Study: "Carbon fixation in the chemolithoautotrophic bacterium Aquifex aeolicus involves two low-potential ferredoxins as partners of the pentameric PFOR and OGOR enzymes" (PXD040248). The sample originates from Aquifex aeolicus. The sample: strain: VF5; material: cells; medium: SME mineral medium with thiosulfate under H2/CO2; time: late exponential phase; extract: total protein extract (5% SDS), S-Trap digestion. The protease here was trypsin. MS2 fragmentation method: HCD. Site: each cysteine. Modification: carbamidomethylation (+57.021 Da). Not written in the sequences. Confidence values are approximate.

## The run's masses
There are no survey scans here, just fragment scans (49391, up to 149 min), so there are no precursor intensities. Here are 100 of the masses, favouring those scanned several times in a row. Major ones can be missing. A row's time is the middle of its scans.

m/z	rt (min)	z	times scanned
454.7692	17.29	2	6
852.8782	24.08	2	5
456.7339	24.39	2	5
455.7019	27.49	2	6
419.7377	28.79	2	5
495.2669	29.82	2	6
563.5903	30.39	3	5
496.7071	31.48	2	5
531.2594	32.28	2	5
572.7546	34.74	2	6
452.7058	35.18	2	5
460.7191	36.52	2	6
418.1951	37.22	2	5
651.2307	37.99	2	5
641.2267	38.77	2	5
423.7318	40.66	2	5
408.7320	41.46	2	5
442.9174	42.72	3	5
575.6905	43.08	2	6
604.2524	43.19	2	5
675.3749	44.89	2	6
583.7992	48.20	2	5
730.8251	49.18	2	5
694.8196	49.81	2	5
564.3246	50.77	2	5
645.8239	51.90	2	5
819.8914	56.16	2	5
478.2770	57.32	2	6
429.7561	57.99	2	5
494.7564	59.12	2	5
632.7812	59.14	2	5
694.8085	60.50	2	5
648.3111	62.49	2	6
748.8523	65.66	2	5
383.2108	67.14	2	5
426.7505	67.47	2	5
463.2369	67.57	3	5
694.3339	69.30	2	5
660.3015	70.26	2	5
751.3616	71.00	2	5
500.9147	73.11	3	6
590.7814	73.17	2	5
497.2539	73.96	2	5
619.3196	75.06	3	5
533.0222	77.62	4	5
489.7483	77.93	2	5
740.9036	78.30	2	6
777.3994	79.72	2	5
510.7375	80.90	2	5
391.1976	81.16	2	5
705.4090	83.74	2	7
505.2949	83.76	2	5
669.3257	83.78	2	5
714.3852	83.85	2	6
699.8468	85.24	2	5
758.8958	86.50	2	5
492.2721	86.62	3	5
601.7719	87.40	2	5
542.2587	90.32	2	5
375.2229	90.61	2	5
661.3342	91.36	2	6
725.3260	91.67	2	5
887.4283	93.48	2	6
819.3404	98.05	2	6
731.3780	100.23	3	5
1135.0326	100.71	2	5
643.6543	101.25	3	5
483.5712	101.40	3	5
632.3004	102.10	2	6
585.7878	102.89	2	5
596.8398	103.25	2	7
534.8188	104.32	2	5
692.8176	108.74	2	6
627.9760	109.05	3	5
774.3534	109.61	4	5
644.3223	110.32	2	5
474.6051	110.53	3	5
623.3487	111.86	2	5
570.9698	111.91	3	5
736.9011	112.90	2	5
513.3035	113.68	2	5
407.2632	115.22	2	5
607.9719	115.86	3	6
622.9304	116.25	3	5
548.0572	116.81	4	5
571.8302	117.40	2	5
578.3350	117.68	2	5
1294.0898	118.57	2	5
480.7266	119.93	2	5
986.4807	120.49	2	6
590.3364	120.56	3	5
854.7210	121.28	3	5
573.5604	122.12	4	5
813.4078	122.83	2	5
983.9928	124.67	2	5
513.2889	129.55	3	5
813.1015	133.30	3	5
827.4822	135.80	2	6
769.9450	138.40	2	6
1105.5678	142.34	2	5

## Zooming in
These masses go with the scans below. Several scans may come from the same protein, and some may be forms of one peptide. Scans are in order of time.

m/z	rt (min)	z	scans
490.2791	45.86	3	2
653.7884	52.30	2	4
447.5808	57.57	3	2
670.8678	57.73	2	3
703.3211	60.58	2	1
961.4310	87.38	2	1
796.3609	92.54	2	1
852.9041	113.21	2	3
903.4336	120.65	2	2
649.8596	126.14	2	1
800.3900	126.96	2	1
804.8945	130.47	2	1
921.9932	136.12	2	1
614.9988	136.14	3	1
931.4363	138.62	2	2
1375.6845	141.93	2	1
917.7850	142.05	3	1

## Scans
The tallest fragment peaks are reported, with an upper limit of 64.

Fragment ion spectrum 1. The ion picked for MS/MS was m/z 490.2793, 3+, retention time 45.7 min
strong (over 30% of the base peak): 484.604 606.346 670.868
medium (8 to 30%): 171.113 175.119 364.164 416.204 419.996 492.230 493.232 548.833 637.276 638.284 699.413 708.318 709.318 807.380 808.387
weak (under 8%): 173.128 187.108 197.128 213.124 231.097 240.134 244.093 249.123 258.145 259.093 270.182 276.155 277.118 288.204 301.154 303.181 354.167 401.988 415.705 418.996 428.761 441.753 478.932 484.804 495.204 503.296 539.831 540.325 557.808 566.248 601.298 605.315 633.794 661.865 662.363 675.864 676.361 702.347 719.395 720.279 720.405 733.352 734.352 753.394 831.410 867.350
Possible peptides:
1. KEDQLRPVSIQR, very high, 99%
Fragment annotation: 175.119 is y1, 187.108 is VS internal, 197.128 is PV internal, 240.134 is b2-H2O, 244.093 is DQ internal, 258.145 is b2, 303.181 is y2, 484.604 is precursor-NH3+++, 484.804 is y8++, 503.296 is y4, 539.831 is y9-H2O++, 540.325 is y9-NH3++, 548.833 is y9++, 606.346 is y10++, 661.865 is y11-H2O++, 662.363 is y11-H2O++ 13C, 670.868 is y11++, 699.413 is y6, 753.394 is b6-NH3

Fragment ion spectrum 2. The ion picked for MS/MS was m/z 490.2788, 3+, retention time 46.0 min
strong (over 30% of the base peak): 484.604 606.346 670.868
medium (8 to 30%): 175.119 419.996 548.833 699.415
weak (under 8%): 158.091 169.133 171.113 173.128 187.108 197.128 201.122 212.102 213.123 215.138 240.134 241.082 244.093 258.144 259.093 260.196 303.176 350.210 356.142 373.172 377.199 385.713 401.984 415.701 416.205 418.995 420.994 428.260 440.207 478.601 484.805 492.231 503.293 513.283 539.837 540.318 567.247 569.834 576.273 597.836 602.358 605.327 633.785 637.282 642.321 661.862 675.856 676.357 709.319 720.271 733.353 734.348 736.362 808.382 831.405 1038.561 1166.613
Same precursor as scan 1 and at about the same time. Recurring here: scan 1's y1, y2, y4, y6, y8++, y9++, y10++ and y11++.
Possible peptides:
1. KEDQLRPVSIQR, very high, 99%
Fragment annotation: 158.091 is y1-NH3, 169.133 is PV-CO internal, 173.128 is SI-CO internal, 175.119 is y1, 187.108 is VS internal, 197.128 is PV internal, 201.122 is SI internal, 240.134 is b2-H2O, 244.093 is DQ internal, 258.144 is b2, 303.176 is y2, 350.210 is y6++, 356.142 is b3-NH3, 373.172 is b3, 377.199 is b6-NH3++, 385.713 is b6++, 428.260 is y7++, 484.604 is precursor-NH3+++, 484.805 is y8++, 503.293 is y4, 540.318 is y9-NH3++, 548.833 is y9++, 597.836 is y10-NH3++, 602.358 is y5, 606.346 is y10++, 661.862 is y11-H2O++, 670.868 is y11++, 699.415 is y6

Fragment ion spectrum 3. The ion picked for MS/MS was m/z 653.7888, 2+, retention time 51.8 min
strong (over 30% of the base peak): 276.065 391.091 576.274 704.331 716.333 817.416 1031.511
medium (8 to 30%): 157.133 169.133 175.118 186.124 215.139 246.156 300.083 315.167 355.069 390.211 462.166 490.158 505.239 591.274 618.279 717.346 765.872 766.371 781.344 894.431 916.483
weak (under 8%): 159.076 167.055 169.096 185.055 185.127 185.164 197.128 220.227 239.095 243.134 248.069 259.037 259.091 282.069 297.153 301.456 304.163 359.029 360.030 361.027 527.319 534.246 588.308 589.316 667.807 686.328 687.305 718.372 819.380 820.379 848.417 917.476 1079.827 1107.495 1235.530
Possible peptides:
1. DCDVIQADGGTR, very high, 99%
Fragment annotation: 159.076 is GT internal, 175.118 is y1, 248.069 is a2, 276.065 is b2, 390.211 is y4, 391.091 is b3, 462.166 is a4, 490.158 is b4, 505.239 is y5, 576.274 is y6, 686.328 is y7-H2O, 687.305 is y7-NH3, 704.331 is y7, 817.416 is y8, 916.483 is y9, 1031.511 is y10

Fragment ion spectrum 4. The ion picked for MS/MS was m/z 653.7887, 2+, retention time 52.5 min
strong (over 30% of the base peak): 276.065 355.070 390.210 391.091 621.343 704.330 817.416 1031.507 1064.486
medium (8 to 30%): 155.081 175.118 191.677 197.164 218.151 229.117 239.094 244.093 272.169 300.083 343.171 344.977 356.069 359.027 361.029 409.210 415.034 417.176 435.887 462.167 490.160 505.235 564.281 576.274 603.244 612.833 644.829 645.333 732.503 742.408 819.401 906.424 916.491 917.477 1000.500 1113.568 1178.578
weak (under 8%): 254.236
The same precursor as scan 3. Recurring here: that scan's y1, y4, y5, y6, y7, y8, y9 and y10.
Possible peptides:
1. DCDVIQADGGTR, very high, 99%
Fragment annotation: 175.118 is y1, 244.093 is ADG internal, 276.065 is b2, 390.210 is y4, 391.091 is b3, 409.210 is y8++, 462.167 is a4, 490.160 is b4, 505.235 is y5, 576.274 is y6, 603.244 is b5, 704.330 is y7, 817.416 is y8, 916.491 is y9, 1031.507 is y10

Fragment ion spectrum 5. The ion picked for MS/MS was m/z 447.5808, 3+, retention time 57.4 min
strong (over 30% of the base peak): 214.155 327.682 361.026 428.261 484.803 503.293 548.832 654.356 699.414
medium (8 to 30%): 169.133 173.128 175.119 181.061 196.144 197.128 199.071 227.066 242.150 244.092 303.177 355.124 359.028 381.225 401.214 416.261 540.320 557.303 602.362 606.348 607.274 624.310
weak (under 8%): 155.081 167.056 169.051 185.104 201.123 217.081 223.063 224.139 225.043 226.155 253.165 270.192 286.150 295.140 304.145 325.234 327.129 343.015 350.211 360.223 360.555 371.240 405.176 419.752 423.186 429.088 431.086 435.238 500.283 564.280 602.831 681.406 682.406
Against scan 2, this peptide measures about 128.09 Da lighter. The peaks in common include scan 2's y4, y5, y6, y6++, y7++, y8++, y9++ and y10++.
Possible peptides:
1. EDQLRPVSIQR, very high, 99%
Fragment annotation: 169.133 is PV-CO internal, 173.128 is SI-CO internal, 175.119 is y1, 197.128 is PV internal, 201.123 is SI internal, 217.081 is a2, 227.066 is b2-H2O, 244.092 is DQ internal, 270.192 is LR internal, 286.150 is y2-NH3, 303.177 is y2, 350.211 is y6++, 355.124 is b3-H2O, 416.261 is y3, 419.752 is y7-NH3++, 428.261 is y7++, 484.803 is y8++, 503.293 is y4, 540.320 is y9-NH3++, 548.832 is y9++, 602.362 is y5, 606.348 is y10++, 624.310 is b5-H2O, 681.406 is y6-H2O, 699.414 is y6
Likely co-fragmented peptide: QIPGVPER [z=2] - 242.150 is b2, 401.214 is y3, 500.283 is y4, 557.303 is y5, 654.356 is y6

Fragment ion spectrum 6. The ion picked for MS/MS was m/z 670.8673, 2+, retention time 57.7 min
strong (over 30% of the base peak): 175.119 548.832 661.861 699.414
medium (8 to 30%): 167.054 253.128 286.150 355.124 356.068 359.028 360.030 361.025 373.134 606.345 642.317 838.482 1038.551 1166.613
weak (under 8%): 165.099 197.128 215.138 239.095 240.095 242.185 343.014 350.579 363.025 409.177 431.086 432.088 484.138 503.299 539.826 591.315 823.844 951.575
The same neutral mass as scan 5, in a different charge state and at about the same time. The peaks in common include scan 5's y1, y4, y6, y9++ and y10++.
Possible peptides:
1. EDQLRPVSIQR, very high, 99%
Fragment annotation: 175.119 is y1, 197.128 is PV internal, 286.150 is y2-NH3, 355.124 is b3-H2O, 373.134 is b3, 503.299 is y4, 539.826 is y9-H2O++, 548.832 is y9++, 606.345 is y10++, 642.317 is b5, 661.861 is precursor-H2O++, 699.414 is y6, 838.482 is y7-NH3, 951.575 is y8-NH3, 1038.551 is b9, 1166.613 is b10

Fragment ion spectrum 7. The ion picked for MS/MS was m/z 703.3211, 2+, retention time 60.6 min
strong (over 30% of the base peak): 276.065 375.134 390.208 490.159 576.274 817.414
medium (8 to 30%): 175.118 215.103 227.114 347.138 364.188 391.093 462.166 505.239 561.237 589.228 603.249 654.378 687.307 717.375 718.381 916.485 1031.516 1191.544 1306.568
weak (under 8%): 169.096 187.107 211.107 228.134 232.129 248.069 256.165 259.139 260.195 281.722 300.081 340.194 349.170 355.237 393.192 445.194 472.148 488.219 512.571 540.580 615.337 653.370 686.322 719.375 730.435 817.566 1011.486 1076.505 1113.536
Against scan 3, the neutral mass is about 99.06 Da heavier. Shared peaks include scan 3's y1, y4, y5, y6, y8, y9 and y10. Shifted by that mass: that scan's b2 to 375.134 (b3 here), b3 to 490.159 (b4 here), b4 to 589.228 (b5 here).
Possible peptides:
1. VDCDVIQADGGTR, very high, 99%
Fragment annotation: 175.118 is y1, 187.107 is a2, 215.103 is b2, 248.069 is DC-CO internal, 259.139 is y2-NH3, 276.065 is DC internal, 347.138 is a3, 375.134 is b3, 390.208 is y4, 391.093 is DCD internal, 462.166 is a4, 472.148 is b4-H2O, 488.219 is CDVI internal, 490.159 is b4, 505.239 is y5, 561.237 is a5, 576.274 is y6, 589.228 is b5, 686.322 is y7-H2O, 687.307 is y7-NH3, 817.414 is y8, 916.485 is y9, 1031.516 is y10, 1191.544 is y11, 1306.568 is y12

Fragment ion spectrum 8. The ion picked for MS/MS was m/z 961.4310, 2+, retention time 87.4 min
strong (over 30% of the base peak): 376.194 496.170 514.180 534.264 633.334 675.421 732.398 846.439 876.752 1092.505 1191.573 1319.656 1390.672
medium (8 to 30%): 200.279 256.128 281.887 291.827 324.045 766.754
Possible peptides:
1. EEDSAAQVDMNVVGTGSGR, very high, 99%
Fragment annotation: 376.194 is y4, 514.180 is b5-H2O, 534.264 is y6, 633.334 is y7, 732.398 is y8, 846.439 is y9, 1092.505 is y11, 1191.573 is y12, 1319.656 is y13, 1390.672 is y14

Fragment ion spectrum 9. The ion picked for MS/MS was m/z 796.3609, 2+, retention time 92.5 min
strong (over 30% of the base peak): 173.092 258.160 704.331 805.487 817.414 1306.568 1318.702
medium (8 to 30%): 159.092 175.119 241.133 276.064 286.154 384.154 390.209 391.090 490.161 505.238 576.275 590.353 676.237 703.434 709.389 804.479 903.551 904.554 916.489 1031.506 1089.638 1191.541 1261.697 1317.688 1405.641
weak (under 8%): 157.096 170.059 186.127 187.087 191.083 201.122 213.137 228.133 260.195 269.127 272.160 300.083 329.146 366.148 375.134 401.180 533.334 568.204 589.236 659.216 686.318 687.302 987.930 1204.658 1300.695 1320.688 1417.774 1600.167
Against scan 7, the neutral mass is about 186.08 Da heavier. Shared peaks include scan 7's y4, y5, y6, y8, y9, y10, y11 and y12. Moved by the same mass: scan 7's b2 to 401.180 (b3 here), b4 to 676.237 (b5 here).
Possible peptides:
1. WVDCDVIQADGGTR, very high, 99%
Fragment annotation: 159.092 is immonium W, 175.119 is y1, 258.160 is a2, 276.064 is DC internal, 286.154 is b2, 375.134 is VDC internal, 390.209 is y4, 391.090 is DCD internal, 401.180 is b3, 490.161 is VDCD internal, 505.238 is y5, 576.275 is y6, 676.237 is b5, 686.318 is y7-H2O, 687.302 is y7-NH3, 704.331 is y7, 817.414 is y8, 916.489 is y9, 1031.506 is y10, 1191.541 is y11, 1306.568 is y12, 1405.641 is y13

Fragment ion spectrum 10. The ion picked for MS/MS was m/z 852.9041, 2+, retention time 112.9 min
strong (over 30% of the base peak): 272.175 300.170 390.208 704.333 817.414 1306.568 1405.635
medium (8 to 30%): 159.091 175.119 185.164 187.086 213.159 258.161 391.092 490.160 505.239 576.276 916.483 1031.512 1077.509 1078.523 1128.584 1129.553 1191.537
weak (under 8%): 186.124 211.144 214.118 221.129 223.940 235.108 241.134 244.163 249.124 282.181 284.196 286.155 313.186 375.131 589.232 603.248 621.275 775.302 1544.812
Compared with scan 9, this peptide measures about 113.09 Da heavier. Recurring here: scan 9's y6, y7, y8, y9, y10, y11, y12 and y13.
Possible peptides:
1. IWVDCDVIQADGGTR, very high, 99%
Fragment annotation: 159.091 is immonium W, 175.119 is y1, 185.164 is VI-CO internal, 213.159 is VI internal, 258.161 is WV-CO internal, 272.175 is a2, 286.155 is WV internal, 300.170 is b2, 313.186 is IQA internal, 375.131 is VDC internal, 390.208 is y4, 391.092 is DCD internal, 490.160 is VDCD internal, 505.239 is y5, 576.276 is y6, 704.333 is y7, 817.414 is y8, 916.483 is y9, 1031.512 is y10, 1191.537 is y11, 1306.568 is y12, 1405.635 is y13

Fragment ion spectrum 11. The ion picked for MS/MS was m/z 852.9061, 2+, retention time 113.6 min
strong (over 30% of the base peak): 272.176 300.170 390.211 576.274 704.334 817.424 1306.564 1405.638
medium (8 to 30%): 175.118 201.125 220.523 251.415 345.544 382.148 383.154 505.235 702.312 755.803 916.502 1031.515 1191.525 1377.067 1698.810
Same precursor as scan 10. Shared peaks include that scan's y6, y7, y8, y9, y10, y11, y12 and y13.
Possible peptides:
1. IWVDCDVIQADGGTR, very high, 99%
Fragment annotation: 175.118 is y1, 272.176 is a2, 300.170 is b2, 390.211 is y4, 505.235 is y5, 576.274 is y6, 704.334 is y7, 817.424 is y8, 916.502 is y9, 1031.515 is y10, 1191.525 is y11, 1306.564 is y12, 1405.638 is y13

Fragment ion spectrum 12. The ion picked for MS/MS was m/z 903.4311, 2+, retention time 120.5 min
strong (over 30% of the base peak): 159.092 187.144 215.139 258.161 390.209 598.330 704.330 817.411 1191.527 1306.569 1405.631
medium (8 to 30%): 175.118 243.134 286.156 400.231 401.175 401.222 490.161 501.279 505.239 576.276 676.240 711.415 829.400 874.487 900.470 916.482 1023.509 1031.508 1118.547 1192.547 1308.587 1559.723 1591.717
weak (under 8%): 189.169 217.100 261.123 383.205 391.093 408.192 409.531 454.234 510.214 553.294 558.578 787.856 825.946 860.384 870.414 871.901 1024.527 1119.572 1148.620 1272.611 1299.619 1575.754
Against scan 11, this peptide measures about 101.05 Da heavier. Shared peaks include scan 11's y6, y7, y8, y9, y10, y11, y12 and y13. Shifted by that mass: that scan's b2 to 401.222 (b3 here).
Possible peptides:
1. TIWVDCDVIQADGGTR, very high, 99%
Fragment annotation: 159.092 is immonium W, 175.118 is y1, 187.144 is a2, 215.139 is b2, 258.161 is y2-H2O, 286.156 is WV internal, 383.205 is b3-H2O, 390.209 is y4, 391.093 is DCD internal, 401.222 is b3, 490.161 is VDCD internal, 505.239 is y5, 576.276 is y6, 704.330 is y7, 787.856 is y14-NH3++, 817.411 is y8, 916.482 is y9, 1031.508 is y10, 1191.527 is y11, 1306.569 is y12, 1405.631 is y13, 1591.717 is y14

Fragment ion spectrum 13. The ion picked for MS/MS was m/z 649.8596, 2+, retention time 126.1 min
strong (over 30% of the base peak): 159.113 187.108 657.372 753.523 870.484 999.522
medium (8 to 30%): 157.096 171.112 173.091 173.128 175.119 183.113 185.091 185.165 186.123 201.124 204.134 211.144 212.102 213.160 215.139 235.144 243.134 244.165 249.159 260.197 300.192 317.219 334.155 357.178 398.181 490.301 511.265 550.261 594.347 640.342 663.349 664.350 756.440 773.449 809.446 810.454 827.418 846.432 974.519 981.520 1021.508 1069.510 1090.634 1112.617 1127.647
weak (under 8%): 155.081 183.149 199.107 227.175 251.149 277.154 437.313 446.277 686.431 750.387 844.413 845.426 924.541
Possible peptides:
1. SVIENVPNWLK, very high, 99%
Fragment annotation: 159.113 is a2, 187.108 is b2, 260.197 is y2, 300.192 is b3, 357.178 is IEN internal, 398.181 is PNW internal, 446.277 is y3, 511.265 is PNWL internal, 640.342 is y5-NH3, 657.372 is y5, 756.440 is y6, 870.484 is y7, 981.520 is y8-H2O, 999.522 is y8, 1021.508 is b9-H2O, 1112.617 is y9

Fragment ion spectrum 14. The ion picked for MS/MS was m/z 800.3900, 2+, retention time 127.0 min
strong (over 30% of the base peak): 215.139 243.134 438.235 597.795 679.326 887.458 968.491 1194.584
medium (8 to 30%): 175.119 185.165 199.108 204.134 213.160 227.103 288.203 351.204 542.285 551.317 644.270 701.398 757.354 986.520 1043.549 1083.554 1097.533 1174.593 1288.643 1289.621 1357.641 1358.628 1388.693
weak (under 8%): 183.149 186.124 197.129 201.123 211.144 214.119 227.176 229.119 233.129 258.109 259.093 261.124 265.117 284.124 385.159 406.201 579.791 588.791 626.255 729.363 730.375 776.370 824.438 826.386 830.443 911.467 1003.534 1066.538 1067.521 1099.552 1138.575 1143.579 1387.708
Possible peptides:
1. LEYPEGSCLISFGK, very high, 99%
Fragment annotation: 186.124 is y2-H2O, 199.108 is PE-CO internal, 201.123 is IS internal, 204.134 is y2, 215.139 is a2, 227.103 is PE internal, 227.176 is LI internal, 233.129 is YP-CO internal, 243.134 is b2, 261.124 is YP internal, 284.124 is PEG internal, 351.204 is y3, 406.201 is b3, 438.235 is y4, 551.317 is y5, 588.791 is y11-H2O++, 597.795 is y11++, 644.270 is PEGSCL internal, 679.326 is y12++, 824.438 is y7, 911.467 is y8, 968.491 is y9, 1097.533 is y10, 1194.584 is y11, 1357.641 is y12

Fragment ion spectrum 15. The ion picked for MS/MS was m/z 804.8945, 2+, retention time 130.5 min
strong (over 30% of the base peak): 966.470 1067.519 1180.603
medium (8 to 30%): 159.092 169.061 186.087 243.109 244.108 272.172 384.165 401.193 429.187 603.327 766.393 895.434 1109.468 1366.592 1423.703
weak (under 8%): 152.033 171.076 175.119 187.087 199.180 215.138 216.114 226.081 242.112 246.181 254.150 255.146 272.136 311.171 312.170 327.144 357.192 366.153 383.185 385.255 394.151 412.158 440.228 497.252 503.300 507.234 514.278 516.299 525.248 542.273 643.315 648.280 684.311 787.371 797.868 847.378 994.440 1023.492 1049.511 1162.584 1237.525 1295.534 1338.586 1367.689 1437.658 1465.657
Possible peptides:
1. GQGWITAEYSMLPR, very high, 99%
Fragment annotation: 159.092 is immonium W, 169.061 is b2-NH3, 175.119 is y1, 186.087 is b2, 215.138 is IT internal, 216.114 is GW-CO internal, 226.081 is b3-NH3, 243.109 is b3, 244.108 is GW internal, 255.146 is y2-NH3, 272.172 is y2, 357.192 is GWI internal, 385.255 is y3, 401.193 is a4, 412.158 is b4-NH3, 429.187 is b4, 514.278 is a5, 516.299 is y4, 525.248 is b5-NH3, 542.273 is b5, 603.327 is y5, 643.315 is b6, 766.393 is y6, 895.434 is y7, 966.470 is y8, 1049.511 is y9-H2O, 1067.519 is y9, 1162.584 is y10-H2O, 1180.603 is y10, 1423.703 is y12

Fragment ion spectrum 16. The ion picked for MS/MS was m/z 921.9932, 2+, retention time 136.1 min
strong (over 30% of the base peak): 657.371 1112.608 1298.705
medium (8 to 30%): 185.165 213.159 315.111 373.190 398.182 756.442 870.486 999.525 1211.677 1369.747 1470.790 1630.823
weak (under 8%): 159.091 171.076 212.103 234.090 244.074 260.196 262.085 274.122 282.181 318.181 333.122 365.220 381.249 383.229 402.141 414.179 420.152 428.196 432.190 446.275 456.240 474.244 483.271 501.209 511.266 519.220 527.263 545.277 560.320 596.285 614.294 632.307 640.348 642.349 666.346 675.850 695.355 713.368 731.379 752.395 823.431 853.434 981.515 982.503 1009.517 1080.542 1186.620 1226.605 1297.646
Relative to scan 13, the neutral mass is about 544.27 Da heavier. The peaks in common include scan 13's y2, y3, y5, y6, y7, y8 and y9. Moved by the same mass: that scan's b2 to 731.379 (b7 here).
Possible peptides:
1. VICTASVIENVPNWLK, very high, 99%
Fragment annotation: 159.091 is immonium W, 185.165 is a2, 212.103 is PN internal, 213.159 is b2, 234.090 is CT-CO internal, 244.074 is CT-H2O internal, 260.196 is y2, 262.085 is CT internal, 274.122 is IC internal, 315.111 is CTA-H2O internal, 333.122 is CTA internal, 373.190 is b3, 398.182 is PNW internal, 420.152 is CTAS internal, 446.275 is y3, 511.266 is PNWL internal, 527.263 is b5-H2O, 545.277 is b5, 560.320 is y4, 614.294 is b6-H2O, 632.307 is b6, 640.348 is y5-NH3, 657.371 is y5, 713.368 is b7-H2O, 731.379 is b7, 756.442 is y6, 870.486 is y7, 981.515 is y8-H2O, 982.503 is y8-NH3, 999.525 is y8, 1112.608 is y9, 1186.620 is b11, 1211.677 is y10, 1298.705 is y11, 1369.747 is y12, 1470.790 is y13, 1630.823 is y14

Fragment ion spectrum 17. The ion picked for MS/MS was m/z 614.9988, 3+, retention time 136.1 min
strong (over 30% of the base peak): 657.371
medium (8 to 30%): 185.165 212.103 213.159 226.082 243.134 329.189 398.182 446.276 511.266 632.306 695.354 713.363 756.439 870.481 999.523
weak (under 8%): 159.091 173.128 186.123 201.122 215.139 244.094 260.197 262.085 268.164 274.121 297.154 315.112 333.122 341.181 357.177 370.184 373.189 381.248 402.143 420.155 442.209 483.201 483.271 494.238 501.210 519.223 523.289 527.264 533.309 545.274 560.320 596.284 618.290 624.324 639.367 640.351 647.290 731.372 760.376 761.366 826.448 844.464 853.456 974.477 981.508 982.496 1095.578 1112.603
Same neutral mass as scan 16, at another charge and at about the same time. The peaks in common include that scan's y2, y3, y4, y5, y6, y7, y8 and y9.
Possible peptides:
1. VICTASVIENVPNWLK, very high, 99%
Fragment annotation: 159.091 is immonium W, 185.165 is a2, 212.103 is PN internal, 213.159 is b2, 215.139 is IE-CO internal, 226.082 is EN-H2O internal, 243.134 is IE internal, 244.094 is EN internal, 260.197 is y2, 262.085 is CT internal, 274.121 is IC internal, 315.112 is CTA-H2O internal, 329.189 is y5++, 333.122 is CTA internal, 357.177 is IEN internal, 373.189 is b3, 398.182 is PNW internal, 420.155 is CTAS internal, 446.276 is y3, 511.266 is PNWL internal, 527.264 is b5-H2O, 545.274 is b5, 560.320 is y4, 632.306 is b6, 657.371 is y5, 713.363 is b7-H2O, 731.372 is b7, 756.439 is y6, 826.448 is b8-H2O, 844.464 is b8, 853.456 is y7-NH3, 870.481 is y7, 981.508 is y8-H2O, 982.496 is y8-NH3, 999.523 is y8, 1095.578 is y9-NH3, 1112.603 is y9

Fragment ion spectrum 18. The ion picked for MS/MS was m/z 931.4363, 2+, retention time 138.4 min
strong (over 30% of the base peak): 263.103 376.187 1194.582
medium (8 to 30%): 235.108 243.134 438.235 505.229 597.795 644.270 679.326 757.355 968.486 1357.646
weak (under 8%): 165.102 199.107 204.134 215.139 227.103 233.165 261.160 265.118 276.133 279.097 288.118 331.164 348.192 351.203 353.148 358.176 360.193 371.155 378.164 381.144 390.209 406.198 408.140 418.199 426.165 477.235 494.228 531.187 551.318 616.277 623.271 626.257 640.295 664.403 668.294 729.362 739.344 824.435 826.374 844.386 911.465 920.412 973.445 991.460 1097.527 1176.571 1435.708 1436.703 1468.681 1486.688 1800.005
Relative to scan 14, this peptide measures about 262.09 Da heavier. The peaks in common include that scan's y7, y8, y9, y10, y11, y11++, y12 and y12++. Shifted by that mass: that scan's b2 to 505.229 (b4 here), b3 to 668.294 (b5 here).
Possible peptides:
1. DFLEYPEGSCLISFGK, very high, 99%
Fragment annotation: 199.107 is PE-CO internal, 204.134 is y2, 215.139 is LE-CO internal, 227.103 is PE internal, 233.165 is FL-CO internal, 235.108 is a2, 243.134 is LE internal, 261.160 is FL internal, 263.103 is b2, 348.192 is a3, 351.203 is y3, 358.176 is b3-H2O, 371.155 is PEGS internal, 376.187 is b3, 406.198 is LEY internal, 438.235 is y4, 477.235 is a4, 505.229 is b4, 531.187 is PEGSC internal, 551.318 is y5, 597.795 is y11++, 640.295 is a5, 644.270 is PEGSCL internal, 664.403 is y6, 668.294 is b5, 679.326 is y12++, 824.435 is y7, 911.465 is y8, 968.486 is y9, 1097.527 is y10, 1176.571 is y11-H2O, 1194.582 is y11, 1357.646 is y12, 1468.681 is y13-H2O, 1486.688 is y13

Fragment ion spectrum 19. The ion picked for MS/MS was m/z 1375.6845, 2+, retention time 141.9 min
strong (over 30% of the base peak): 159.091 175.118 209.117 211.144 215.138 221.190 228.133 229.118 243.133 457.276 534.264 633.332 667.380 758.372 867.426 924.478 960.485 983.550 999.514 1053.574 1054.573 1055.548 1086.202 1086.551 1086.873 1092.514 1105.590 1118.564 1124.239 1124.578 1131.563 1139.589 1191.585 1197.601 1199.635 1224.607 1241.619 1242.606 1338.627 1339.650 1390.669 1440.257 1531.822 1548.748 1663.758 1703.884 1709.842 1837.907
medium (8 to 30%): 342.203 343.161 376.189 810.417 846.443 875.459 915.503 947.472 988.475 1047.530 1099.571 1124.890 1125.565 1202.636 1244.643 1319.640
Compared with scan 8, the neutral mass is about 828.51 Da heavier. Recurring here: that scan's y4, y6, y7, y9, y11, y12, y13 and y14.
Possible peptides:
1. ILLDLNFEEDSAAQVDMNVVGTGSGR, high, 90%
Fragment annotation: 175.118 is y1, 376.189 is y4, 534.264 is y6, 633.332 is y7, 846.443 is y9, 1092.514 is y11, 1191.585 is y12, 1319.640 is y13, 1390.669 is y14, 1548.748 is y16, 1663.758 is y17

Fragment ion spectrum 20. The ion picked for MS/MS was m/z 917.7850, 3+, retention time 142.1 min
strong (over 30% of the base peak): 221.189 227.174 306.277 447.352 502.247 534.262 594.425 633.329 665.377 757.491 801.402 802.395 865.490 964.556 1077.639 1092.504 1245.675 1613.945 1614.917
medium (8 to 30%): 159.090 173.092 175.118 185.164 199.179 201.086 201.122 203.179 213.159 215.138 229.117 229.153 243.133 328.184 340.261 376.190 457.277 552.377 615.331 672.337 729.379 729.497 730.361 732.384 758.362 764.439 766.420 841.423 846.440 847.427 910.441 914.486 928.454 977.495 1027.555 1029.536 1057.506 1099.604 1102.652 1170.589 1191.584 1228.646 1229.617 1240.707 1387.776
Possible peptides:
1. ILLDLNFEEDSAAQVDMNVVGTGSGR as its M+1 isotope, high, 90%
Fragment annotation: 175.118 is y1, 199.179 is a2, 227.174 is b2, 340.261 is b3, 376.190 is y4, 534.262 is y6, 633.329 is y7, 665.377 is b6-NH3, 846.440 is y9, 1092.504 is y11, 1191.584 is y12

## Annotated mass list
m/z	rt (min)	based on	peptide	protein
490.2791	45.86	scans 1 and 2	KEDQLRPVSIQR	rph
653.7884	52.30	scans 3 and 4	DCDVIQADGGTR	rph
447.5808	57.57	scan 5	EDQLRPVSIQR	rph
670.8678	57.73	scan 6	EDQLRPVSIQR	rph
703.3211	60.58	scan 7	VDCDVIQADGGTR	rph
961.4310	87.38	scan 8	EEDSAAQVDMNVVGTGSGR	rph
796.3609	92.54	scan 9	WVDCDVIQADGGTR	rph
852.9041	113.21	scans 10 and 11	IWVDCDVIQADGGTR	rph
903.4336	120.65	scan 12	TIWVDCDVIQADGGTR	rph
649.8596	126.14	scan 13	SVIENVPNWLK	rph
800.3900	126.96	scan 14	LEYPEGSCLISFGK	rph
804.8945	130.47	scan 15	GQGWITAEYSMLPR	rph
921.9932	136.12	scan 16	VICTASVIENVPNWLK	rph
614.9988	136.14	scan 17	VICTASVIENVPNWLK	rph
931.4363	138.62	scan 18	DFLEYPEGSCLISFGK	rph
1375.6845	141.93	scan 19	ILLDLNFEEDSAAQVDMNVVGTGSGR	rph
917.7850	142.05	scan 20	ILLDLNFEEDSAAQVDMNVVGTGSGR as its M+1 isotope	rph

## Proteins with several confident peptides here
- Scans 1, 2, 3, 4, 5, 6, 7, 8, 9, 10, 11, 12, 13, 14, 15, 16, 17, 18, 19 and 20: 14 peptides of Ribonuclease PH (rph, O67069). These scans cover residues 7-34, 37-52, 55-68, 111-126 and 171-196 of its 255 residues.